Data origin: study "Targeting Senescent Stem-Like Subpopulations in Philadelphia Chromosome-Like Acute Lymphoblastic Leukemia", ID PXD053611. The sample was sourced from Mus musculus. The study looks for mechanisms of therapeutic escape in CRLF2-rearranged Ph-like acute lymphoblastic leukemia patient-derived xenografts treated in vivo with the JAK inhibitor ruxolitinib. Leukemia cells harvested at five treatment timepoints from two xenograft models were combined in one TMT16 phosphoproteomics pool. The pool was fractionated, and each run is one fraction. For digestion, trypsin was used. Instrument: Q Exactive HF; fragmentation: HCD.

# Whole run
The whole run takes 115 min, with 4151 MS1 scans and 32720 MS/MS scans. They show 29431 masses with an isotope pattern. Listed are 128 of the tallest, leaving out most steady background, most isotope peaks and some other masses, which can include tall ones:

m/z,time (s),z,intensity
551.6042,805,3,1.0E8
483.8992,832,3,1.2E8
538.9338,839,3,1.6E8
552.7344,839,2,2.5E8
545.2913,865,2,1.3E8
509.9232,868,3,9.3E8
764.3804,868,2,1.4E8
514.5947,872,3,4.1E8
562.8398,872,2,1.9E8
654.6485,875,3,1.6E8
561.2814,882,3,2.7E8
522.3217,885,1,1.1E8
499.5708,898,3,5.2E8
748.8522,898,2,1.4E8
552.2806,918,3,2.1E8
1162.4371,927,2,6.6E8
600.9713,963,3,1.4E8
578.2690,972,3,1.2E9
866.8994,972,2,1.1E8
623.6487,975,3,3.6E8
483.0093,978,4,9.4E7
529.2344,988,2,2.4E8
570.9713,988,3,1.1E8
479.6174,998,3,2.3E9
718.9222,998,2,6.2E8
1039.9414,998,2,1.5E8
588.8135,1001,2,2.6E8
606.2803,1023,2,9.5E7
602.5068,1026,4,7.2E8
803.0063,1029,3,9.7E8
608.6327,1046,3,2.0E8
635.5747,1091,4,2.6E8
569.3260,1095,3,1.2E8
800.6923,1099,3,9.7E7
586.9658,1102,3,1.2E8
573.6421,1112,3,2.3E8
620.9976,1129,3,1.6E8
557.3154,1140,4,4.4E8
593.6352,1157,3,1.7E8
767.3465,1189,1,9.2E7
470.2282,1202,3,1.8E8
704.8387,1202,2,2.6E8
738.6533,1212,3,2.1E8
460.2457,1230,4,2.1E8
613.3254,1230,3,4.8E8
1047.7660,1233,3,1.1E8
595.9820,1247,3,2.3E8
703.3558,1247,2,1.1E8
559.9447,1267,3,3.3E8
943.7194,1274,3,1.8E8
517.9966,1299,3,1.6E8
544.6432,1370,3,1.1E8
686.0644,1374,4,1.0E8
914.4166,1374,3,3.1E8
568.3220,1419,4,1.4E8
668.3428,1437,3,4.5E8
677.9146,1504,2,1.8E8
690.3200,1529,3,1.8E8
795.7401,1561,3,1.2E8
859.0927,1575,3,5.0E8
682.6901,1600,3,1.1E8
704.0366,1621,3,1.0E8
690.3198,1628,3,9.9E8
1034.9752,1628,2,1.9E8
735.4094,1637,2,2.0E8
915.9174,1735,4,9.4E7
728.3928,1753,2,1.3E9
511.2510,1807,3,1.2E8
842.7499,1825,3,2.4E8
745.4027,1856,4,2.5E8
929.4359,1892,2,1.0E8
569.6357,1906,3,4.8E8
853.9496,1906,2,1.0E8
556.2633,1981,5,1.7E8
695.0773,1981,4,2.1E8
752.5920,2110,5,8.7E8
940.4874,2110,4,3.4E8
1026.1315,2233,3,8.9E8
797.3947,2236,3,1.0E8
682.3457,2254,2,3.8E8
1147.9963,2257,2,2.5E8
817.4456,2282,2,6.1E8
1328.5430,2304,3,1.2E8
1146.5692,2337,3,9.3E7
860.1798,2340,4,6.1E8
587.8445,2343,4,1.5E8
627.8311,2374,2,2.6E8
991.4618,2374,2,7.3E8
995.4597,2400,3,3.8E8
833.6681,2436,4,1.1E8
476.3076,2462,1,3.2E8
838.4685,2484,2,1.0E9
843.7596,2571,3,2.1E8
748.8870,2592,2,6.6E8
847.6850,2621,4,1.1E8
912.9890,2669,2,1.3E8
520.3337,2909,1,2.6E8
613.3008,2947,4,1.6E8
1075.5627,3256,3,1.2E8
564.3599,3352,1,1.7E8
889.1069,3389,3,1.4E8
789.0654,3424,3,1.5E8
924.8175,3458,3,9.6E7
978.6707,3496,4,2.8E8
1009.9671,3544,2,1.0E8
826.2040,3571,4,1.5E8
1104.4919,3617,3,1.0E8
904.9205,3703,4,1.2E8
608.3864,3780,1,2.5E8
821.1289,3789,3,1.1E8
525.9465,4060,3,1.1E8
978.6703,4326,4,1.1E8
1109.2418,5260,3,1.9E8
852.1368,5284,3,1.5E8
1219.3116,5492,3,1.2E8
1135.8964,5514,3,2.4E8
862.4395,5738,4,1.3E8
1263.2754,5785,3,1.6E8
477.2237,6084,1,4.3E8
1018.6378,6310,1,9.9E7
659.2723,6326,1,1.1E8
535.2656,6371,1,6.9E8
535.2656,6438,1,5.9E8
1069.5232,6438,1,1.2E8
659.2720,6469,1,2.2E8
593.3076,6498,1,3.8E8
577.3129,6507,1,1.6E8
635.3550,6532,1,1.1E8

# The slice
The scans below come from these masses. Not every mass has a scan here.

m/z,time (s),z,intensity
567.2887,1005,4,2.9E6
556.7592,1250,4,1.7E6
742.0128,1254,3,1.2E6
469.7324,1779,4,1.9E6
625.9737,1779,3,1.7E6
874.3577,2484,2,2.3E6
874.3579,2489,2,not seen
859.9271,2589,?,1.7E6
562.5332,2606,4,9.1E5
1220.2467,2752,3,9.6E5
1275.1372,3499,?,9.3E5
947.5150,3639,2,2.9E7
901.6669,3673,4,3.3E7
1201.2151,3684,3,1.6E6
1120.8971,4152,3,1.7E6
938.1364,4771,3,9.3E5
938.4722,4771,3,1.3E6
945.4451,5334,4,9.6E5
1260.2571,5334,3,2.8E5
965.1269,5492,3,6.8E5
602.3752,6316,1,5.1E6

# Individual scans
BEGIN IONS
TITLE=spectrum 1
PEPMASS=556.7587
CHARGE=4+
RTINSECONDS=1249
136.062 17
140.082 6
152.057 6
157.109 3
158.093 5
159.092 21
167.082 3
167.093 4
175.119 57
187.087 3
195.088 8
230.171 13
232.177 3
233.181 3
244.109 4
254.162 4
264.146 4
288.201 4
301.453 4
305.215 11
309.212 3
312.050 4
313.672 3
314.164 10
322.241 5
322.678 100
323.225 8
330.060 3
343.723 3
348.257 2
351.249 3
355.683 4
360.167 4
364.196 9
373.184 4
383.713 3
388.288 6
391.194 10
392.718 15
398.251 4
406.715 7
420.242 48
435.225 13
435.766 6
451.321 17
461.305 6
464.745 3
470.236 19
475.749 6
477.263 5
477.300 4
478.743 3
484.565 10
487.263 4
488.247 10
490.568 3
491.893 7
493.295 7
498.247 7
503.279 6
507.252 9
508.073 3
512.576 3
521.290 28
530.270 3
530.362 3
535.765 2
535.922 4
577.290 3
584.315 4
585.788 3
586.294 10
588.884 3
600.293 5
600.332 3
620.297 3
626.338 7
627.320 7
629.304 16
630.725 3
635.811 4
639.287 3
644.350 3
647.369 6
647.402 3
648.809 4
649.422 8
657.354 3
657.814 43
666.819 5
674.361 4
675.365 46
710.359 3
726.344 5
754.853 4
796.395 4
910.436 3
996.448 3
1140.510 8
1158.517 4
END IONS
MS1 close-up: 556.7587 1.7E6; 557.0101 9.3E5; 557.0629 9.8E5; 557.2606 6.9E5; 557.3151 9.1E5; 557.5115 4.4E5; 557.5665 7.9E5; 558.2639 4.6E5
Peaks accounted for:
157.109  y1-H2O
158.093  y1-NH3
159.092  imm(W)
167.093  GH-CO internal
175.119  y1
195.088  GH internal
244.109  GW internal
254.162  PR internal
305.215  intact tag
313.672  y5-H2O^2
314.164  y5-NH3^2
322.678  y5^2
364.196  y6-H3PO4^2
373.184  y3-H2O
391.194  y3
406.715  b5^2
420.242  b1
435.225  b6^2
470.236  PRTD internal
478.743  b7^2
493.295  a2
498.247  b8-H2O^2
503.279  b2-H2O
507.252  b8^2
521.290  b2
530.270  y4-NH3
585.788  y10-H3PO4^2
600.293  b9^2
600.332  b3-H2O
626.338  y5-H2O
627.320  y5-NH3
629.304  y11-H3PO4^2
635.811  b10^2
644.350  y5
647.369  a4
657.354  b4-H2O
657.814  y12-H3PO4^2
675.365  b4
726.344  y13-H3PO4^2
754.853  y14-H3PO4^2
Leading candidate: (+304.21)-DTPGHGSGWAET(+79.97)PRTDR (prob. 99%)

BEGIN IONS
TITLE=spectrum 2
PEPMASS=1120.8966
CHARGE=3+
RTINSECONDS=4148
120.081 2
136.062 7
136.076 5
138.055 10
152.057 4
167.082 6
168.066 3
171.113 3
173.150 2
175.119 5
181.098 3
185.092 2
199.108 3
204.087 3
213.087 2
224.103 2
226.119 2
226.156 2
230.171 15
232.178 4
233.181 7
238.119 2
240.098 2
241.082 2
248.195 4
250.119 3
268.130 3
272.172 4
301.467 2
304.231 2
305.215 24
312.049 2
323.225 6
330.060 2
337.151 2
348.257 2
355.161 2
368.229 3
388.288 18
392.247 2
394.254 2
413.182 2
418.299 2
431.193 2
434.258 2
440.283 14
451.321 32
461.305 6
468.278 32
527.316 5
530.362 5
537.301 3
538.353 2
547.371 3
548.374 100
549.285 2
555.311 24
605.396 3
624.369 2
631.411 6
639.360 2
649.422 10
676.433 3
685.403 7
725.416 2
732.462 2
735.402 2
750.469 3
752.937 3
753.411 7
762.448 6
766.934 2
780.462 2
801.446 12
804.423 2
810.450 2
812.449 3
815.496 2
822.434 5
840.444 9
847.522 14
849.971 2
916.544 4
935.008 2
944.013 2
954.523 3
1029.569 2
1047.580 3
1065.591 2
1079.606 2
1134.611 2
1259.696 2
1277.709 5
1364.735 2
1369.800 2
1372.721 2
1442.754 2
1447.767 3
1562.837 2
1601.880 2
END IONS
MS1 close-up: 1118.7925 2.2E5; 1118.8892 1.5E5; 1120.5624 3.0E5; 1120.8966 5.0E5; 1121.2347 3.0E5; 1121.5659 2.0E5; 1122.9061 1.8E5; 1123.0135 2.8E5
Peaks accounted for:
136.076  imm(Y)
167.082  SP-H2O internal
171.113  PT-CO internal
181.098  PT-H2O internal
185.092  SP internal
199.108  PT internal
305.215  intact tag
440.283  a1
451.321  y1
468.278  b1
527.316  a2
530.362  y2-H2O
537.301  b2-H2O
548.374  y2
555.311  b2
624.369  a3
631.411  y3-H2O
639.360  y9-H3PO4^2
649.422  y3
685.403  b7^2
725.416  a4
732.462  y4-H2O
735.402  b4-H2O
750.469  y4
753.411  b4
766.934  b8^2
780.462  SPK(+304.21)Y internal
801.446  b9-H3PO4^2
812.449  a5
815.496  PTSPK(+304.21) internal
822.434  b5-H2O
840.444  b5
847.522  y5
849.971  b10-H3PO4^2
916.544  y6-H3PO4
944.013  b12-H3PO4^2
1079.606  y7-H3PO4
1277.709  y9-H3PO4
1364.735  y10-H3PO4
1369.800  b7
1562.837  y12-H3PO4
1601.880  b9-H3PO4
Leading candidate: (+304.21)-YSPTSPK(+304.21)YS(+79.97)PTSPTYS(+79.97)PTTPK(+304.21) selected as M+1 (prob. 95%)

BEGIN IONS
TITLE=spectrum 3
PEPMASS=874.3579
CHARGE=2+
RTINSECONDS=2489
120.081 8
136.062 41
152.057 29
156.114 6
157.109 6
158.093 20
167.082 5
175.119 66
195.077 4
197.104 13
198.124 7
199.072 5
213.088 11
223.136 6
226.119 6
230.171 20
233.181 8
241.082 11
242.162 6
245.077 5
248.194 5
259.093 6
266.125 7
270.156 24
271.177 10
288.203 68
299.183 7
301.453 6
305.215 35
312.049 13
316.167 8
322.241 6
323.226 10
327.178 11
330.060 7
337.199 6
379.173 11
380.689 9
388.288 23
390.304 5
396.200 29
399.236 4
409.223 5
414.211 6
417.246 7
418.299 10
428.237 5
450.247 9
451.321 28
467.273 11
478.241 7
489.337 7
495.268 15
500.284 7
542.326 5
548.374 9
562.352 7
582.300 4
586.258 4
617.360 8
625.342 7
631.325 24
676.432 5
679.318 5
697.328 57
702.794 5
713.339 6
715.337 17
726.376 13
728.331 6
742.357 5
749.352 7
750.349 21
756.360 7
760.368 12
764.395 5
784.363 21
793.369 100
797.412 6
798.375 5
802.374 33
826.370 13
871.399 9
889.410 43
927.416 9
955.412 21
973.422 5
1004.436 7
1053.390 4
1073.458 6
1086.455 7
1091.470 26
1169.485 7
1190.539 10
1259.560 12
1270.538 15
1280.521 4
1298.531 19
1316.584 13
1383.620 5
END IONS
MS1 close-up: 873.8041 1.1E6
Peaks accounted for:
157.109  y1-H2O
158.093  y1-NH3
175.119  y1
242.162  a2
270.156  b2
271.177  y2-NH3
288.203  y2
299.183  a3
327.178  b3
396.200  b4-H2O
399.236  y3-H2O
414.211  b4
417.246  y3
495.268  b5-H2O
500.284  y4-CH4SO
582.300  b6-H3PO4
631.325  y5-CH4SO
697.328  b7-H3PO4
760.368  y6-CH4SO
826.370  b8-H3PO4
889.410  y7-CH4SO
955.412  b9-H3PO4
1004.436  y8-CH4SO
1053.390  b9
1086.455  b10-H3PO4
Leading candidate: (+42.01)-ARGSVS(+79.97)DEEMM(+15.99)ELR (prob. 45%); (+42.01)-ARGS(+79.97)VSDEEMM(+15.99)ELR (prob. 40%); (+42.01)-ARGSVS(+79.97)DEEM(+15.99)MELR (prob. 10%)
Too few site-determining ions to place the modification firmly.

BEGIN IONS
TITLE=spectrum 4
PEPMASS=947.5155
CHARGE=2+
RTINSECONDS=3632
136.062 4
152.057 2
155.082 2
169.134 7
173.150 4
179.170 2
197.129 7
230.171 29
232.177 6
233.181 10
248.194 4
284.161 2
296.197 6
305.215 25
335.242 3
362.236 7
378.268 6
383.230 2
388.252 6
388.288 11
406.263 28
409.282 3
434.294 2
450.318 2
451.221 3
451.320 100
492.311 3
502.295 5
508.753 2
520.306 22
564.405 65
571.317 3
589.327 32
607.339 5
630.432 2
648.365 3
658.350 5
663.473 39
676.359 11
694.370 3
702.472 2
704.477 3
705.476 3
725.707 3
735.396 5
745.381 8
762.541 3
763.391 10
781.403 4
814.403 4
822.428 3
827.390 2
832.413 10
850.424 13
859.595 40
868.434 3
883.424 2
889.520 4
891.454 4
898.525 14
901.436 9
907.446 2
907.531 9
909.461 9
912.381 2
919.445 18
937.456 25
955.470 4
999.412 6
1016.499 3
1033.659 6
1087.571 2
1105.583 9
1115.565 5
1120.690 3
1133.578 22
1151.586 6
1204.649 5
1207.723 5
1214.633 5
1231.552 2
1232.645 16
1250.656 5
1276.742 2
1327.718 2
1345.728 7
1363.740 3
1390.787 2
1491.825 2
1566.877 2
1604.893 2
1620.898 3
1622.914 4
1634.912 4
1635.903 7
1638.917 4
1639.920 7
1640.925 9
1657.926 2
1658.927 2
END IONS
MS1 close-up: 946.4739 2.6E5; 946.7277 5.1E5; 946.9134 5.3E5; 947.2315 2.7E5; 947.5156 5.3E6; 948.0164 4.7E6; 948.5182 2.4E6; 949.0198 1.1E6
Peaks accounted for:
169.134  PV-CO internal
197.129  PV internal
296.197  PVV internal
305.215  intact tag
378.268  a1
406.263  b1
409.282  PVVL internal
434.294  y1-NH3
451.320  y1
492.311  a2
502.295  b2-H2O
520.306  b2
564.405  y2
589.327  b3-H2O
607.339  b3
663.473  y3
676.359  b4-H2O
694.370  b4
762.541  y4
763.391  b5-H2O
781.403  b5
850.424  b6-H2O
859.595  y5
868.434  b6
898.525  precursor-H3PO4^2
937.456  b7-H3PO4
1133.578  b9-H3PO4
1231.552  b9
1232.645  b10-H3PO4
1276.742  y10-H3PO4
1345.728  b11-H3PO4
1390.787  y11-H3PO4
Leading candidate: (+304.21)-TNSSSSS(+79.97)PVVLK(+304.21) (prob. 80%); (+304.21)-TNS(+79.97)SSSSPVVLK(+304.21) (prob. 5%)
Too few site-determining ions to place the modification firmly.

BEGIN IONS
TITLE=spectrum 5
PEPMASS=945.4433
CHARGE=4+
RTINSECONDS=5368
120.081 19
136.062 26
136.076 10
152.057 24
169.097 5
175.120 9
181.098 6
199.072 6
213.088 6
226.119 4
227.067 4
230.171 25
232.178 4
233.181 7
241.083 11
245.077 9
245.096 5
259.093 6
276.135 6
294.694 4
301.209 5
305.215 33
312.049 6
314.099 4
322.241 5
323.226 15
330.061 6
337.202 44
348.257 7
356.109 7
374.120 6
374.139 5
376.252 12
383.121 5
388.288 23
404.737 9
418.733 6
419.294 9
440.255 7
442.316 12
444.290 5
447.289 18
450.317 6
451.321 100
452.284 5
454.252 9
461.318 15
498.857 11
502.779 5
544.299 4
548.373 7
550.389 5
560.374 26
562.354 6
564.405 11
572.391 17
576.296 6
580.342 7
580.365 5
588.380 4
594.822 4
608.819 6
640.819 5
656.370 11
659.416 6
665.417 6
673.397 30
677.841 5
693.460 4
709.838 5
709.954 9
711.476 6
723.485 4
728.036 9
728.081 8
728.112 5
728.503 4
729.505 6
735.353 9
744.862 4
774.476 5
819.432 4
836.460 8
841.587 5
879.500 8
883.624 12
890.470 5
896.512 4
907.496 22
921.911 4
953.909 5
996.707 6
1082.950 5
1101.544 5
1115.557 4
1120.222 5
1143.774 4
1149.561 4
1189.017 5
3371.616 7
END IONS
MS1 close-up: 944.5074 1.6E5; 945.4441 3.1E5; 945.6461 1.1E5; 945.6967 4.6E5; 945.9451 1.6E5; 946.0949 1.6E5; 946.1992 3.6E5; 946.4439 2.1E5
Peaks accounted for:
120.081  imm(F)
136.076  imm(Y)
305.215  intact tag
337.202  b3^2
356.109  DEE-H2O internal
374.120  DEE internal
374.139  PM(+15.99)E internal
418.733  b4^2
442.316  y2^2
451.321  y1
454.252  b5^2
461.318  b1
498.857  y3^2
502.779  b6^2
572.391  y4^2
576.296  b7^2
640.819  b8^2
656.370  b3-NH3
673.397  b3
693.460  FIK(+304.21) internal
709.954  y6^2
774.476  y7^2
819.432  b4-NH3
836.460  b4
879.500  a5
883.624  y2
890.470  b5-NH3
896.512  y9^2
907.496  b5
996.707  y3
1143.774  y4
Leading candidate: (+304.21)-RPDYAPM(+15.99)ES(+79.97)S(+79.97)DEEDEEFQFIK(+304.21)K(+304.21) (prob. 99%)

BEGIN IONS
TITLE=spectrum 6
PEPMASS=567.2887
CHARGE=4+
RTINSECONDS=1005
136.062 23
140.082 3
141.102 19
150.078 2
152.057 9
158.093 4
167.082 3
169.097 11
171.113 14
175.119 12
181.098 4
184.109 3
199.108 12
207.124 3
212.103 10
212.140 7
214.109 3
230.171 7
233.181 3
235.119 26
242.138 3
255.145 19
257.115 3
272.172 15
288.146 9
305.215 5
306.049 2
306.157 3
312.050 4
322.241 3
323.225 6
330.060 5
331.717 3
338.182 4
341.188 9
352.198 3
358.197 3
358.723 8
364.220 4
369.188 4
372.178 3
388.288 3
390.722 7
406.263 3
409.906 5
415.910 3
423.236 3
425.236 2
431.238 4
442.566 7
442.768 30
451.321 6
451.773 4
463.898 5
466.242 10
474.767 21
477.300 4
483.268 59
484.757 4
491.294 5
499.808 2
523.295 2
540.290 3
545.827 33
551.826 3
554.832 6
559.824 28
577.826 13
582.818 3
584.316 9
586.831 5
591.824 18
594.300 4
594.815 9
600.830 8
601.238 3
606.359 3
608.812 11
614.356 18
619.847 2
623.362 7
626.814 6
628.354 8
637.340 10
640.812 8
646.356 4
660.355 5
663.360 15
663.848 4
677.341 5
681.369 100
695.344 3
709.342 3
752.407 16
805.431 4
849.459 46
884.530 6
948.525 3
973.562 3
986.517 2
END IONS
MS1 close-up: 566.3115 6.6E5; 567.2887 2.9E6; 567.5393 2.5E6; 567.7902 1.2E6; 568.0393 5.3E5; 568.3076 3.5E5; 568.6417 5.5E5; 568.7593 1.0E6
Peaks accounted for:
141.102  PA-CO internal
158.093  y1-NH3
169.097  PA internal
171.113  PT-CO internal
175.119  y1
181.098  PT-H2O internal
184.109  PN-CO internal
199.108  PT internal
207.124  PH-CO internal
212.103  PN internal
235.119  PH internal
242.138  y4^2
255.145  y2-NH3
272.172  y2
305.215  intact tag
306.157  HPA internal
341.188  y6^2
369.188  y3-NH3
372.178  PHH internal
390.722  b4^2
406.263  b1
425.236  y8^2
466.242  y4-NH3
474.767  b6-H3PO4^2
477.300  b2
483.268  y4
484.757  y9-H2O^2
523.295  b7-H3PO4^2
584.316  y5
591.824  b8-H3PO4^2
640.812  b8^2
660.355  b9-H3PO4^2
663.360  y6-H2O
681.369  y6
709.342  b9^2
752.407  y7
849.459  y8
948.525  b6-H3PO4
986.517  y9
Leading candidate: (+304.21)-TAM(+15.99)RVS(+79.97)PHHPAPTPNPR (prob. 99%)

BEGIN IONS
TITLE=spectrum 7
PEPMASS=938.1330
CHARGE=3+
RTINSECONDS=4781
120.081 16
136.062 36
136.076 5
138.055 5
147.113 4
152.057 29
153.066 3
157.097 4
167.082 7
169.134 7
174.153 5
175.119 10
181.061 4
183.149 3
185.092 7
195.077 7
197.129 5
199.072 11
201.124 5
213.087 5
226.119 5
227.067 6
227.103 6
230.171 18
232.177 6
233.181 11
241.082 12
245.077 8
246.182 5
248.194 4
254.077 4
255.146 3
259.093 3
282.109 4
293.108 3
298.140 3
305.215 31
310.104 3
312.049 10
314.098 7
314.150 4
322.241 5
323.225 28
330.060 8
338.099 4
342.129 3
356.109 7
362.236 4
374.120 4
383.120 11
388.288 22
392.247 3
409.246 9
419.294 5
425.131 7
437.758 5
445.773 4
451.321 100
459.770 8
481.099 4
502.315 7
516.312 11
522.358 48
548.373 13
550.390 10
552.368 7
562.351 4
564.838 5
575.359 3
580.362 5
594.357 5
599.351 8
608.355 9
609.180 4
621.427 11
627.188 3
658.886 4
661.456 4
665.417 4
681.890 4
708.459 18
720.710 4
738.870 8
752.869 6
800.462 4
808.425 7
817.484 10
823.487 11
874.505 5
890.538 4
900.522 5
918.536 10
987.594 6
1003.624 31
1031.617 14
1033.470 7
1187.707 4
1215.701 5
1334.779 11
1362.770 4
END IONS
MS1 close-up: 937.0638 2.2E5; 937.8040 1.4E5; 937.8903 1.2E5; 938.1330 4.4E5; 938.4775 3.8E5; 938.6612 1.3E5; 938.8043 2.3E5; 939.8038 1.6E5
Peaks accounted for:
120.081  imm(F)
305.215  intact tag
356.109  DEE-H2O internal
374.120  DEE internal
409.246  b4^2
451.321  y1
459.770  b5^2
516.312  b6^2
522.358  y2
564.838  b7^2
575.359  b2
599.351  b8-H2O^2
608.355  b8^2
621.427  y3
681.890  b9^2
708.459  y4
800.462  b4-NH3
817.484  b4
823.487  y5
890.538  a5
900.522  b5-H2O
918.536  b5
1003.624  a6
1031.617  b6
1187.707  a8
1215.701  b8
1334.779  a9
1362.770  b9
Leading candidate: (+304.21)-RNLETLPSFSS(+79.97)DEEDSVAK(+304.21) (prob. 55%); (+304.21)-RNLETLPSFS(+79.97)SDEEDSVAK(+304.21) (prob. 40%)
Too few site-determining ions to place the modification firmly.

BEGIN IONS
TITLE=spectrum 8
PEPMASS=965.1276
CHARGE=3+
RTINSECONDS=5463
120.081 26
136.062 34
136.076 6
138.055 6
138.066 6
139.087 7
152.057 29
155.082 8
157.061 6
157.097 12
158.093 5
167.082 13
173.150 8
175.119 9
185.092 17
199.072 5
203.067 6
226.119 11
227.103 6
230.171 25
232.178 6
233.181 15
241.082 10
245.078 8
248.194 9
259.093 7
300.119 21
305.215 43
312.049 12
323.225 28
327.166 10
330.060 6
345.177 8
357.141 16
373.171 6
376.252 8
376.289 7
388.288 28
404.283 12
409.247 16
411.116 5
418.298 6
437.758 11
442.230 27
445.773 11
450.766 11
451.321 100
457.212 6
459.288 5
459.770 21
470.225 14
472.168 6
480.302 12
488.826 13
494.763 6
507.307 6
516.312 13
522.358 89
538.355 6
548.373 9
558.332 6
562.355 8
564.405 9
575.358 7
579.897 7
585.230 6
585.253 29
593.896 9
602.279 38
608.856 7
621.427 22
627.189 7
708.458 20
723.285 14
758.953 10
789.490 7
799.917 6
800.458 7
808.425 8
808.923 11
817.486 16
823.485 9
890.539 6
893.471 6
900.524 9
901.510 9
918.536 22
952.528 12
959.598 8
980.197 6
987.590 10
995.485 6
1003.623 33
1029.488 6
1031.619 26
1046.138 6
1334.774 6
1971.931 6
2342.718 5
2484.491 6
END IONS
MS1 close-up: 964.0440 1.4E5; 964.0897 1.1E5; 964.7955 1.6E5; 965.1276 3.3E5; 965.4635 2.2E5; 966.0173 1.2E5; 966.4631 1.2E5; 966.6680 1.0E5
Peaks accounted for:
120.081  imm(F)
305.215  intact tag
373.171  DSVA internal
409.247  b4^2
450.766  b5-H2O^2
451.321  y1
459.770  b5^2
507.307  b6-H2O^2
516.312  b6^2
522.358  y2
558.332  b2-NH3
575.358  b2
621.427  y3
708.458  y4
789.490  a4
800.458  b4-NH3
817.486  b4
823.485  y5
890.539  a5
900.524  b5-H2O
901.510  b5-NH3
918.536  b5
952.528  y6
1003.623  a6
1031.619  b6
Leading candidate: (+304.21)-RNLETLPSFS(+79.97)S(+79.97)DEEDSVAK(+304.21) selected as M+1 (prob. 50%); (+304.21)-RNLETLPS(+79.97)FSS(+79.97)DEEDSVAK(+304.21) selected as M+1 (prob. 25%); (+304.21)-RNLETLPS(+79.97)FS(+79.97)SDEEDSVAK(+304.21) selected as M+1 (prob. 20%)
Too few site-determining ions to place the modification firmly.

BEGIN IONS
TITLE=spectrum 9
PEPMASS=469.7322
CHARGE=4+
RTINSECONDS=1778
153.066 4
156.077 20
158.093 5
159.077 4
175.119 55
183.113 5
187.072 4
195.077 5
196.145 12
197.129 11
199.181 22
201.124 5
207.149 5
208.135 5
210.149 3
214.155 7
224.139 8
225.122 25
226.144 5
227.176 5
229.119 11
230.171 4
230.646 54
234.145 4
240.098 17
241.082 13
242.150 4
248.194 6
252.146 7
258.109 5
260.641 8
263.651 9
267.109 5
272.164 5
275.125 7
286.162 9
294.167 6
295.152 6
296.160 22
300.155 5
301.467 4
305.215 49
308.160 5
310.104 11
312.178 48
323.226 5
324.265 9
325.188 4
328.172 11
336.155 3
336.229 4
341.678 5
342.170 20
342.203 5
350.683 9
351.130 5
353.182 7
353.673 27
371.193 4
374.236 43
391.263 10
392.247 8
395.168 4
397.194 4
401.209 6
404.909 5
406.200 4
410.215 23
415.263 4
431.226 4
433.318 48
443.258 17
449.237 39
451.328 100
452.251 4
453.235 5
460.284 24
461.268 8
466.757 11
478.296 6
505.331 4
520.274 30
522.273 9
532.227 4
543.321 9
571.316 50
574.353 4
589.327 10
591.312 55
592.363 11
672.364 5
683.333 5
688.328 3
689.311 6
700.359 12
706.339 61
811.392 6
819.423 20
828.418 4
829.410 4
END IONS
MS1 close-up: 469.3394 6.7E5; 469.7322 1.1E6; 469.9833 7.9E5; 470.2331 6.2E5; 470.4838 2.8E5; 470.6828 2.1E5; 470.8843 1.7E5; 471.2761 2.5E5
Peaks accounted for: -
Leading candidate: no peptide assigned

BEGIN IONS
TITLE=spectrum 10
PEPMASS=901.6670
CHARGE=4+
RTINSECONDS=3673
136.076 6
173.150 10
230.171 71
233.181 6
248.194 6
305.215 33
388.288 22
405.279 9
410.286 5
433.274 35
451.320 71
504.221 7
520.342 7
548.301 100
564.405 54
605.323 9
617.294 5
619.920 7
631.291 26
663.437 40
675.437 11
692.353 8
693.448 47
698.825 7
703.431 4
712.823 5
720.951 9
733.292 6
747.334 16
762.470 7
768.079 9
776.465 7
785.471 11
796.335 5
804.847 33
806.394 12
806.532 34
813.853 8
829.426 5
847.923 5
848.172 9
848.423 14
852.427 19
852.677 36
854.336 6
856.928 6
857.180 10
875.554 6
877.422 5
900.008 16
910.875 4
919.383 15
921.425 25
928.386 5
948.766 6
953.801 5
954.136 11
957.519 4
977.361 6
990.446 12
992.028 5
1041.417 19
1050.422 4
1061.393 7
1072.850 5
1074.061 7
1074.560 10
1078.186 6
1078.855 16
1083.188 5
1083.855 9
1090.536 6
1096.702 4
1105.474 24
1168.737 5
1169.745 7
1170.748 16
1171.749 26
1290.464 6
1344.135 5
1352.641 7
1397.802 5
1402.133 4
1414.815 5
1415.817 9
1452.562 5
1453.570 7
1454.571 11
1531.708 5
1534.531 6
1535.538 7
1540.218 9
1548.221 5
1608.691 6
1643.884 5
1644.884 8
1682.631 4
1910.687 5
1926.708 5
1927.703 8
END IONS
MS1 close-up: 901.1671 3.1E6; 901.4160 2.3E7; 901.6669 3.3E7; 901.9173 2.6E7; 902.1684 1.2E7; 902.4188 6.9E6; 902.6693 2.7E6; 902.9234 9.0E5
Peaks accounted for:
136.076  imm(Y)
305.215  intact tag
405.279  a1
433.274  b1
451.320  y1
548.301  b2
564.405  y2
605.323  b3
619.920  y5^2
631.291  b9-H3PO4^2
675.437  y3-H2O
693.448  y3
712.823  b10-H3PO4^2
776.465  y8-H3PO4^2
806.532  y4
813.853  b12-H3PO4^2
928.386  b14-H3PO4^2
990.446  b7-H3PO4
992.028  y12-H3PO4^2
1050.422  b16-H3PO4^2
1105.474  b8-H3PO4
Leading candidate: (+304.21)-QN(+0.98)GS(+79.97)NDSDRYSDNDEDS(+79.97)K(+304.21)IELK(+304.21) selected as M+1 (prob. 90%)

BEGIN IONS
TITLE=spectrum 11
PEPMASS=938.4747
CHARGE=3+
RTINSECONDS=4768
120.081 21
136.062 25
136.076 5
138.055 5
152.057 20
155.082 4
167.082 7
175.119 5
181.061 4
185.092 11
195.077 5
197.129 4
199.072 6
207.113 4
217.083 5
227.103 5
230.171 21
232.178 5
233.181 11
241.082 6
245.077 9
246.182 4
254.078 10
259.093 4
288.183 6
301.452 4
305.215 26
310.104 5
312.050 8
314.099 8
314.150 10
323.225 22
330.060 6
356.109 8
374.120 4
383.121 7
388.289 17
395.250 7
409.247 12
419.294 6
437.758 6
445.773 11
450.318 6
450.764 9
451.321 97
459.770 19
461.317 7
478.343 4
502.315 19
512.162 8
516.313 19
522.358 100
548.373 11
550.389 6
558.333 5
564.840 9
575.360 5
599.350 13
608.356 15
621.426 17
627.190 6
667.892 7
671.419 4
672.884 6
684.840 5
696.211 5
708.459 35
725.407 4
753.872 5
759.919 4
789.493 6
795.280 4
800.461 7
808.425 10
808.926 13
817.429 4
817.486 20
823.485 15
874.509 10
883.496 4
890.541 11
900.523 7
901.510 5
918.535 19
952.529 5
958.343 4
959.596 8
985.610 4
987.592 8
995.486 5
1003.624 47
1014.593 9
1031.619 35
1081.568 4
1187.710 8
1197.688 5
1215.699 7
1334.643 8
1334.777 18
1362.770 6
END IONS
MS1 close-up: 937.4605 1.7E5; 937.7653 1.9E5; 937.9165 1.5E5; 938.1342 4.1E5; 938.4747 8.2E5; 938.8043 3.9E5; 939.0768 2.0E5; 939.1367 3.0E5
Peaks accounted for:
120.081  imm(F)
167.082  PS-H2O internal
185.092  PS internal
217.083  DE-CO internal
241.082  EE-H2O internal
245.077  DE internal
259.093  EE internal
288.183  b2^2
305.215  intact tag
356.109  DEE-H2O internal
374.120  DEE internal
409.247  b4^2
450.764  b5-H2O^2
451.321  y1
459.770  b5^2
461.317  b1
516.313  b6^2
522.358  y2
558.333  b2-NH3
564.840  b7^2
575.360  b2
599.350  b8-H2O^2
608.356  b8^2
621.426  y3
671.419  b3-NH3
672.884  b9-H2O^2
708.459  y4
725.407  b10^2
759.919  b11-H3PO4^2
789.493  a4
800.461  b4-NH3
817.429  b12-H3PO4^2
817.486  b4
823.485  y5
890.541  a5
900.523  b5-H2O
901.510  b5-NH3
918.535  b5
952.529  y6
1003.624  a6
1014.593  b6-NH3
1031.619  b6
1081.568  y7
1187.710  a8
1197.688  b8-H2O
1215.699  b8
1334.777  a9
1362.770  b9
Leading candidate: (+304.21)-RNLETLPSFSS(+79.97)DEEDSVAK(+304.21) selected as M+1 (prob. 80%); (+304.21)-RNLETLPSFS(+79.97)SDEEDSVAK(+304.21) selected as M+1 (prob. 10%); (+304.21)-RNLETLPS(+79.97)FSSDEEDSVAK(+304.21) selected as M+1 (prob. 10%)
Too few site-determining ions to place the modification firmly.

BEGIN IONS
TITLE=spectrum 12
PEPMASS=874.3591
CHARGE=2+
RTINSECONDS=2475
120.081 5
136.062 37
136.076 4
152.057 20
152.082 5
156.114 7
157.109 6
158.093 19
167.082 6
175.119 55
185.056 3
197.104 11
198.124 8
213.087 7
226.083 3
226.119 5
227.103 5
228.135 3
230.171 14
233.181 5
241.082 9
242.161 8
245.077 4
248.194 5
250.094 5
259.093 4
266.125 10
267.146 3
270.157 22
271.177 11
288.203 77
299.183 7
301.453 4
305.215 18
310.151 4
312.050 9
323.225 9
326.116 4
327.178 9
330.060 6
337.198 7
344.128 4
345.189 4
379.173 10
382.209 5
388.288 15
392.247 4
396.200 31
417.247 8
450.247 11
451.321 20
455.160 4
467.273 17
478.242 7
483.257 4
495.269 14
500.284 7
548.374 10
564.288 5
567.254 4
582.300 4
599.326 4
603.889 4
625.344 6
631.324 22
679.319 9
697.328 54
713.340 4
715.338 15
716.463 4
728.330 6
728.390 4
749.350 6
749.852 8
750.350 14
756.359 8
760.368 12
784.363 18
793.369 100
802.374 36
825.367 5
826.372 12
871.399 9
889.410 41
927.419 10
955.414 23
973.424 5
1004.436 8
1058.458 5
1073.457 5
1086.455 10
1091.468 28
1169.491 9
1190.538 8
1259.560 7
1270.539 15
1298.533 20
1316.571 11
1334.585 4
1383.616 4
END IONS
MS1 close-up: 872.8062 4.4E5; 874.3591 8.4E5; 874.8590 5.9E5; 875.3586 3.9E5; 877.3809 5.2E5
Peaks accounted for:
157.109  y1-H2O
158.093  y1-NH3
175.119  y1
242.161  a2
270.157  b2
271.177  y2-NH3
288.203  y2
299.183  a3
310.151  b3-NH3
327.178  b3
396.200  b4-H3PO4
417.247  y3
495.269  b5-H3PO4
500.284  y4-CH4SO
582.300  b6-H3PO4
631.324  y5-CH4SO
697.328  b7-H3PO4
760.368  y6-CH4SO
825.367  precursor-H3PO4^2
826.372  b8-H3PO4
889.410  y7-CH4SO
955.414  b9-H3PO4
1004.436  y8-CH4SO
1086.455  b10-H3PO4
1091.468  y9-CH4SO
1190.538  y10-CH4SO
Leading candidate: (+42.01)-ARGS(+79.97)VSDEEMM(+15.99)ELR (prob. 85%); (+42.01)-ARGSVS(+79.97)DEEMM(+15.99)ELR (prob. 10%)
Too few site-determining ions to place the modification firmly.

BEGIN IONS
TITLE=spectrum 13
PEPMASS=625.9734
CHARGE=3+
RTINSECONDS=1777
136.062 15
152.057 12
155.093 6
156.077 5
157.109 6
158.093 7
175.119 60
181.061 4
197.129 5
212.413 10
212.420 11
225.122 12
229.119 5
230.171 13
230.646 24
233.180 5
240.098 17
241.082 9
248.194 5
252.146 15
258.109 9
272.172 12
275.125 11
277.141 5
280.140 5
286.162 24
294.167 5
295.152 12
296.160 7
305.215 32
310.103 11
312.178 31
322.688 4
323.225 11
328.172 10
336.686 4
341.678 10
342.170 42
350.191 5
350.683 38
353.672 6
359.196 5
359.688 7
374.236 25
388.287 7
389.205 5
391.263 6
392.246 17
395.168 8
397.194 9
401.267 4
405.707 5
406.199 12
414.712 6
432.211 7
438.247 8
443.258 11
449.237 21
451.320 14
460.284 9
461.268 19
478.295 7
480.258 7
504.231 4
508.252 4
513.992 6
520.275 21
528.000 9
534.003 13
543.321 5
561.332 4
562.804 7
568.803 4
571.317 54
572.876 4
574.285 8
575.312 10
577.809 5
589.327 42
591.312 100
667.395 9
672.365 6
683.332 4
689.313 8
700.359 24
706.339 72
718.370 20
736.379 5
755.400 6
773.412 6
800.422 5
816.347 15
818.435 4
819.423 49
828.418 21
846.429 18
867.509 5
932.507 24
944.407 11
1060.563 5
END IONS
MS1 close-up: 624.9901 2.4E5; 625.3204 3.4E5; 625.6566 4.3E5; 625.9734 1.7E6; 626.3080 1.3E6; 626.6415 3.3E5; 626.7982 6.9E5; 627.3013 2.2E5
Peaks accounted for: -
Leading candidate: not identified

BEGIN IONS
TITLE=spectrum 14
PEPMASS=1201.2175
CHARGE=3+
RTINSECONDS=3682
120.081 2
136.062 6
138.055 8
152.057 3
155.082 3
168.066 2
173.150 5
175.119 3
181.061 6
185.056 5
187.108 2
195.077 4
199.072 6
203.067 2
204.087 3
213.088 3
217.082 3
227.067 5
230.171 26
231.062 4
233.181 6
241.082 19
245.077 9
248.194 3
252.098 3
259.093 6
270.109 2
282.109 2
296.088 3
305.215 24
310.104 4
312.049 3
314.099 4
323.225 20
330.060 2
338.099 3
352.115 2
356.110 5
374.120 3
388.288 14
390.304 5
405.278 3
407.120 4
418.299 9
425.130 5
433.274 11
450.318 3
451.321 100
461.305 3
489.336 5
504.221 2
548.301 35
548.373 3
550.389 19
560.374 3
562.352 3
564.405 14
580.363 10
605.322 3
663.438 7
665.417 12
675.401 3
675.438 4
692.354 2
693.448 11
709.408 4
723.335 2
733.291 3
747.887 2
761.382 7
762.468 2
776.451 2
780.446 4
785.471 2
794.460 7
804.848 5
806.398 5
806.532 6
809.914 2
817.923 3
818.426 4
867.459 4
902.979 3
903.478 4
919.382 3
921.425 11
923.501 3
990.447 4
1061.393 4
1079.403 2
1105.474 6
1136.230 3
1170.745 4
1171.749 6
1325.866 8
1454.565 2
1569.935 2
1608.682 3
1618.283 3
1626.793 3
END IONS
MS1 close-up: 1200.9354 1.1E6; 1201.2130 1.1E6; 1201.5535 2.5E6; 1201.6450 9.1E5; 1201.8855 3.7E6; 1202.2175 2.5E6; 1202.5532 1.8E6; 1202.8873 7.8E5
Peaks accounted for:
305.215  intact tag
405.278  a1
433.274  b1
451.321  y1
564.405  y2
663.438  y6^2
675.438  y3-H2O
693.448  y3
762.468  SK(+304.21)IE internal
785.471  y8^2
806.532  y4
990.447  b7-NH3
1105.474  b8-NH3
1325.866  y6
1569.935  y8
Leading candidate: (+304.21)-QNGSNDSDRY(+79.97)S(+79.97)DNDEDSK(+304.21)IELK(+304.21) (prob. 70%); (+304.21)-QNGSNDS(+79.97)DRYS(+79.97)DNDEDSK(+304.21)IELK(+304.21) (prob. 5%)
Too few site-determining ions to place the modification firmly.

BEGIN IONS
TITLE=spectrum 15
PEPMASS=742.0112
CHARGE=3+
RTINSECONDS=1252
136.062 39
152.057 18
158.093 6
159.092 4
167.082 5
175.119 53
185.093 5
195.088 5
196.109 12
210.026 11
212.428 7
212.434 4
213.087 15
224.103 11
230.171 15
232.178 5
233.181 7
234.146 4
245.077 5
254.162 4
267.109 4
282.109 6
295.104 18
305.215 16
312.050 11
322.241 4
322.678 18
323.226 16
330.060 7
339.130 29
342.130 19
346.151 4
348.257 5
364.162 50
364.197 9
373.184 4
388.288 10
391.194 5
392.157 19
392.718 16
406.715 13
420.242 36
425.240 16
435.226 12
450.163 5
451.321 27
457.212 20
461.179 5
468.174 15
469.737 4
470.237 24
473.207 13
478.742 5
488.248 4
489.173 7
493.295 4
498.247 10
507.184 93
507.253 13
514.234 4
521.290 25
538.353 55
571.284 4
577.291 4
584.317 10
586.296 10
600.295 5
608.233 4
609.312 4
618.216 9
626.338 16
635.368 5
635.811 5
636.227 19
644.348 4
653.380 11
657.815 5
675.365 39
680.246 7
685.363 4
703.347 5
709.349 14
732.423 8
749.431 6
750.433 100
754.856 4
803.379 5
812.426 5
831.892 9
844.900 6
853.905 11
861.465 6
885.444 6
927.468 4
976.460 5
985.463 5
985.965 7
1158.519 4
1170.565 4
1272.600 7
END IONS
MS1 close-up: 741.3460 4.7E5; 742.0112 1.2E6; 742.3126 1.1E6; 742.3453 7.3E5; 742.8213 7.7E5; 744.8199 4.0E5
The same neutral mass as scan 1, at another charge and at about the same time. Shared peaks include scan 1's b7^2, b8^2, b9^2, b10^2, y1, y3, y5 and y5^2.
Peaks accounted for:
158.093  y1-NH3
159.092  imm(W)
175.119  y1
305.215  intact tag
322.678  y5^2
364.197  y6-H3PO4^2
373.184  y3-H2O
391.194  y3
406.715  b5^2
420.242  b1
435.226  b6^2
469.737  b7-H2O^2
470.237  PRTD internal
478.742  b7^2
493.295  a2
498.247  b8-H2O^2
507.253  b8^2
521.290  b2
600.295  b9^2
626.338  y5-H2O
635.811  b10^2
644.348  y5
657.815  y12-H3PO4^2
675.365  b4
709.349  precursor-H3PO4^3
754.856  y14-H3PO4^2
803.379  y15-H3PO4^2
812.426  b5
853.905  y16-H3PO4^2
927.468  y8-H3PO4
976.460  b16-H3PO4^2
1170.565  y10-H3PO4
Leading candidate: (+304.21)-DTPGHGSGWAET(+79.97)PRTDR (prob. 99%)

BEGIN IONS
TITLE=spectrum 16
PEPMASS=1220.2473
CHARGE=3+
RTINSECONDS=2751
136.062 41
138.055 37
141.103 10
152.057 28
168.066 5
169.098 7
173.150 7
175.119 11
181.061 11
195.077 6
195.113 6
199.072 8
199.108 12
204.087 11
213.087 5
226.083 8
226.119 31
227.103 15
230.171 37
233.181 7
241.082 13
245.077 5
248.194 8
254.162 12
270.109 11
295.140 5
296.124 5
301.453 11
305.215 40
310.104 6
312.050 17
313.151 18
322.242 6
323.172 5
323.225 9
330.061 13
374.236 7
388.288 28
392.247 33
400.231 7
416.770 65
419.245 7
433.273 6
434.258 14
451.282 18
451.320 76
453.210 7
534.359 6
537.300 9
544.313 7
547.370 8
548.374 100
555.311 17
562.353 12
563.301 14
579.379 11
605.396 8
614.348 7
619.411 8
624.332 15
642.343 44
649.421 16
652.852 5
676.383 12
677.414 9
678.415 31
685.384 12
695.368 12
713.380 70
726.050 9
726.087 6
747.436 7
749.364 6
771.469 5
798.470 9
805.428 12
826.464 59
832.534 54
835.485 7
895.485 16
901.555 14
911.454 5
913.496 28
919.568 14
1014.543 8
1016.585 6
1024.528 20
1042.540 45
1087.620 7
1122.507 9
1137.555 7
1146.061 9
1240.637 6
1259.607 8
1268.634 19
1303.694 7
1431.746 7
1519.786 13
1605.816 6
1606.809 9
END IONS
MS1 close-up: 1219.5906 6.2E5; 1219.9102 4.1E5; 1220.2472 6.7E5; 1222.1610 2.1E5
Peaks accounted for:
199.108  EP-CO internal
226.119  PQ internal
227.103  EP internal
254.162  PR internal
295.140  PQS-H2O internal
305.215  intact tag
313.151  PQS internal
392.247  b1
416.770  y4^2
451.282  y5-H3PO4^2
451.320  y1
537.300  b2-H2O
544.313  y7-H3PO4^2
555.311  b2
562.353  y2-NH3
579.379  y2
614.348  a3
624.332  b3-H2O
642.343  b3
685.384  a4
695.368  b4-H2O
713.380  b4
798.470  a5
826.464  b5
832.534  y4
895.485  b6-H2O
901.555  y5-H3PO4
913.496  b6
1014.543  a7
1016.585  y6-H3PO4
1024.528  b7-H2O
1042.540  b7
1087.620  y7-H3PO4
1146.061  y20-H3PO4^2
1240.637  a9
1268.634  b9
1303.694  y9-H3PO4
1431.746  y11-H3PO4
1605.816  y13-H3PO4
1606.809  y13-H3PO4+i
Leading candidate: (+304.21)-SYSALSEPEPQSSASQSSGASEADS(+79.97)PRQK(+304.21) selected as M+2 (prob. 99%)

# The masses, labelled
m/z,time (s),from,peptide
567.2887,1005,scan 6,(+304.21)-TAM(+15.99)RVS(+79.97)PHHPAPTPNPR
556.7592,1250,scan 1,(+304.21)-DTPGHGSGWAET(+79.97)PRTDR
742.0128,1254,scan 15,(+304.21)-DTPGHGSGWAET(+79.97)PRTDR
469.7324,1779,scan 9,unknown
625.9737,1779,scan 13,unknown
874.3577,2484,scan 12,(+42.01)-ARGS(+79.97)VSDEEMM(+15.99)ELR (site uncertain)
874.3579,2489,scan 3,(+42.01)-ARGSVS(+79.97)DEEMM(+15.99)ELR (site uncertain)
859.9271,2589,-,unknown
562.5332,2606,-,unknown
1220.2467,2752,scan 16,(+304.21)-SYSALSEPEPQSSASQSSGASEADS(+79.97)PRQK(+304.21) selected as M+2
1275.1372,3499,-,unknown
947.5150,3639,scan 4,(+304.21)-TNSSSSS(+79.97)PVVLK(+304.21) (site uncertain)
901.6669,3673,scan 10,(+304.21)-QN(+0.98)GS(+79.97)NDSDRYSDNDEDS(+79.97)K(+304.21)IELK(+304.21) selected as M+1
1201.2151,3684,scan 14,(+304.21)-QNGSNDSDRY(+79.97)S(+79.97)DNDEDSK(+304.21)IELK(+304.21) (uncertain)
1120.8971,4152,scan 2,(+304.21)-YSPTSPK(+304.21)YS(+79.97)PTSPTYS(+79.97)PTTPK(+304.21) selected as M+1
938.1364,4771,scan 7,(+304.21)-RNLETLPSFSS(+79.97)DEEDSVAK(+304.21) (site uncertain)
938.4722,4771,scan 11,(+304.21)-RNLETLPSFSS(+79.97)DEEDSVAK(+304.21) selected as M+1 (site uncertain)
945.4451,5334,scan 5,(+304.21)-RPDYAPM(+15.99)ES(+79.97)S(+79.97)DEEDEEFQFIK(+304.21)K(+304.21)
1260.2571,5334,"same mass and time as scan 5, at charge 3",(+304.21)-RPDYAPM(+15.99)ES(+79.97)S(+79.97)DEEDEEFQFIK(+304.21)K(+304.21)
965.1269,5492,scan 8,(+304.21)-RNLETLPSFS(+79.97)S(+79.97)DEEDSVAK(+304.21) selected as M+1 (site uncertain)
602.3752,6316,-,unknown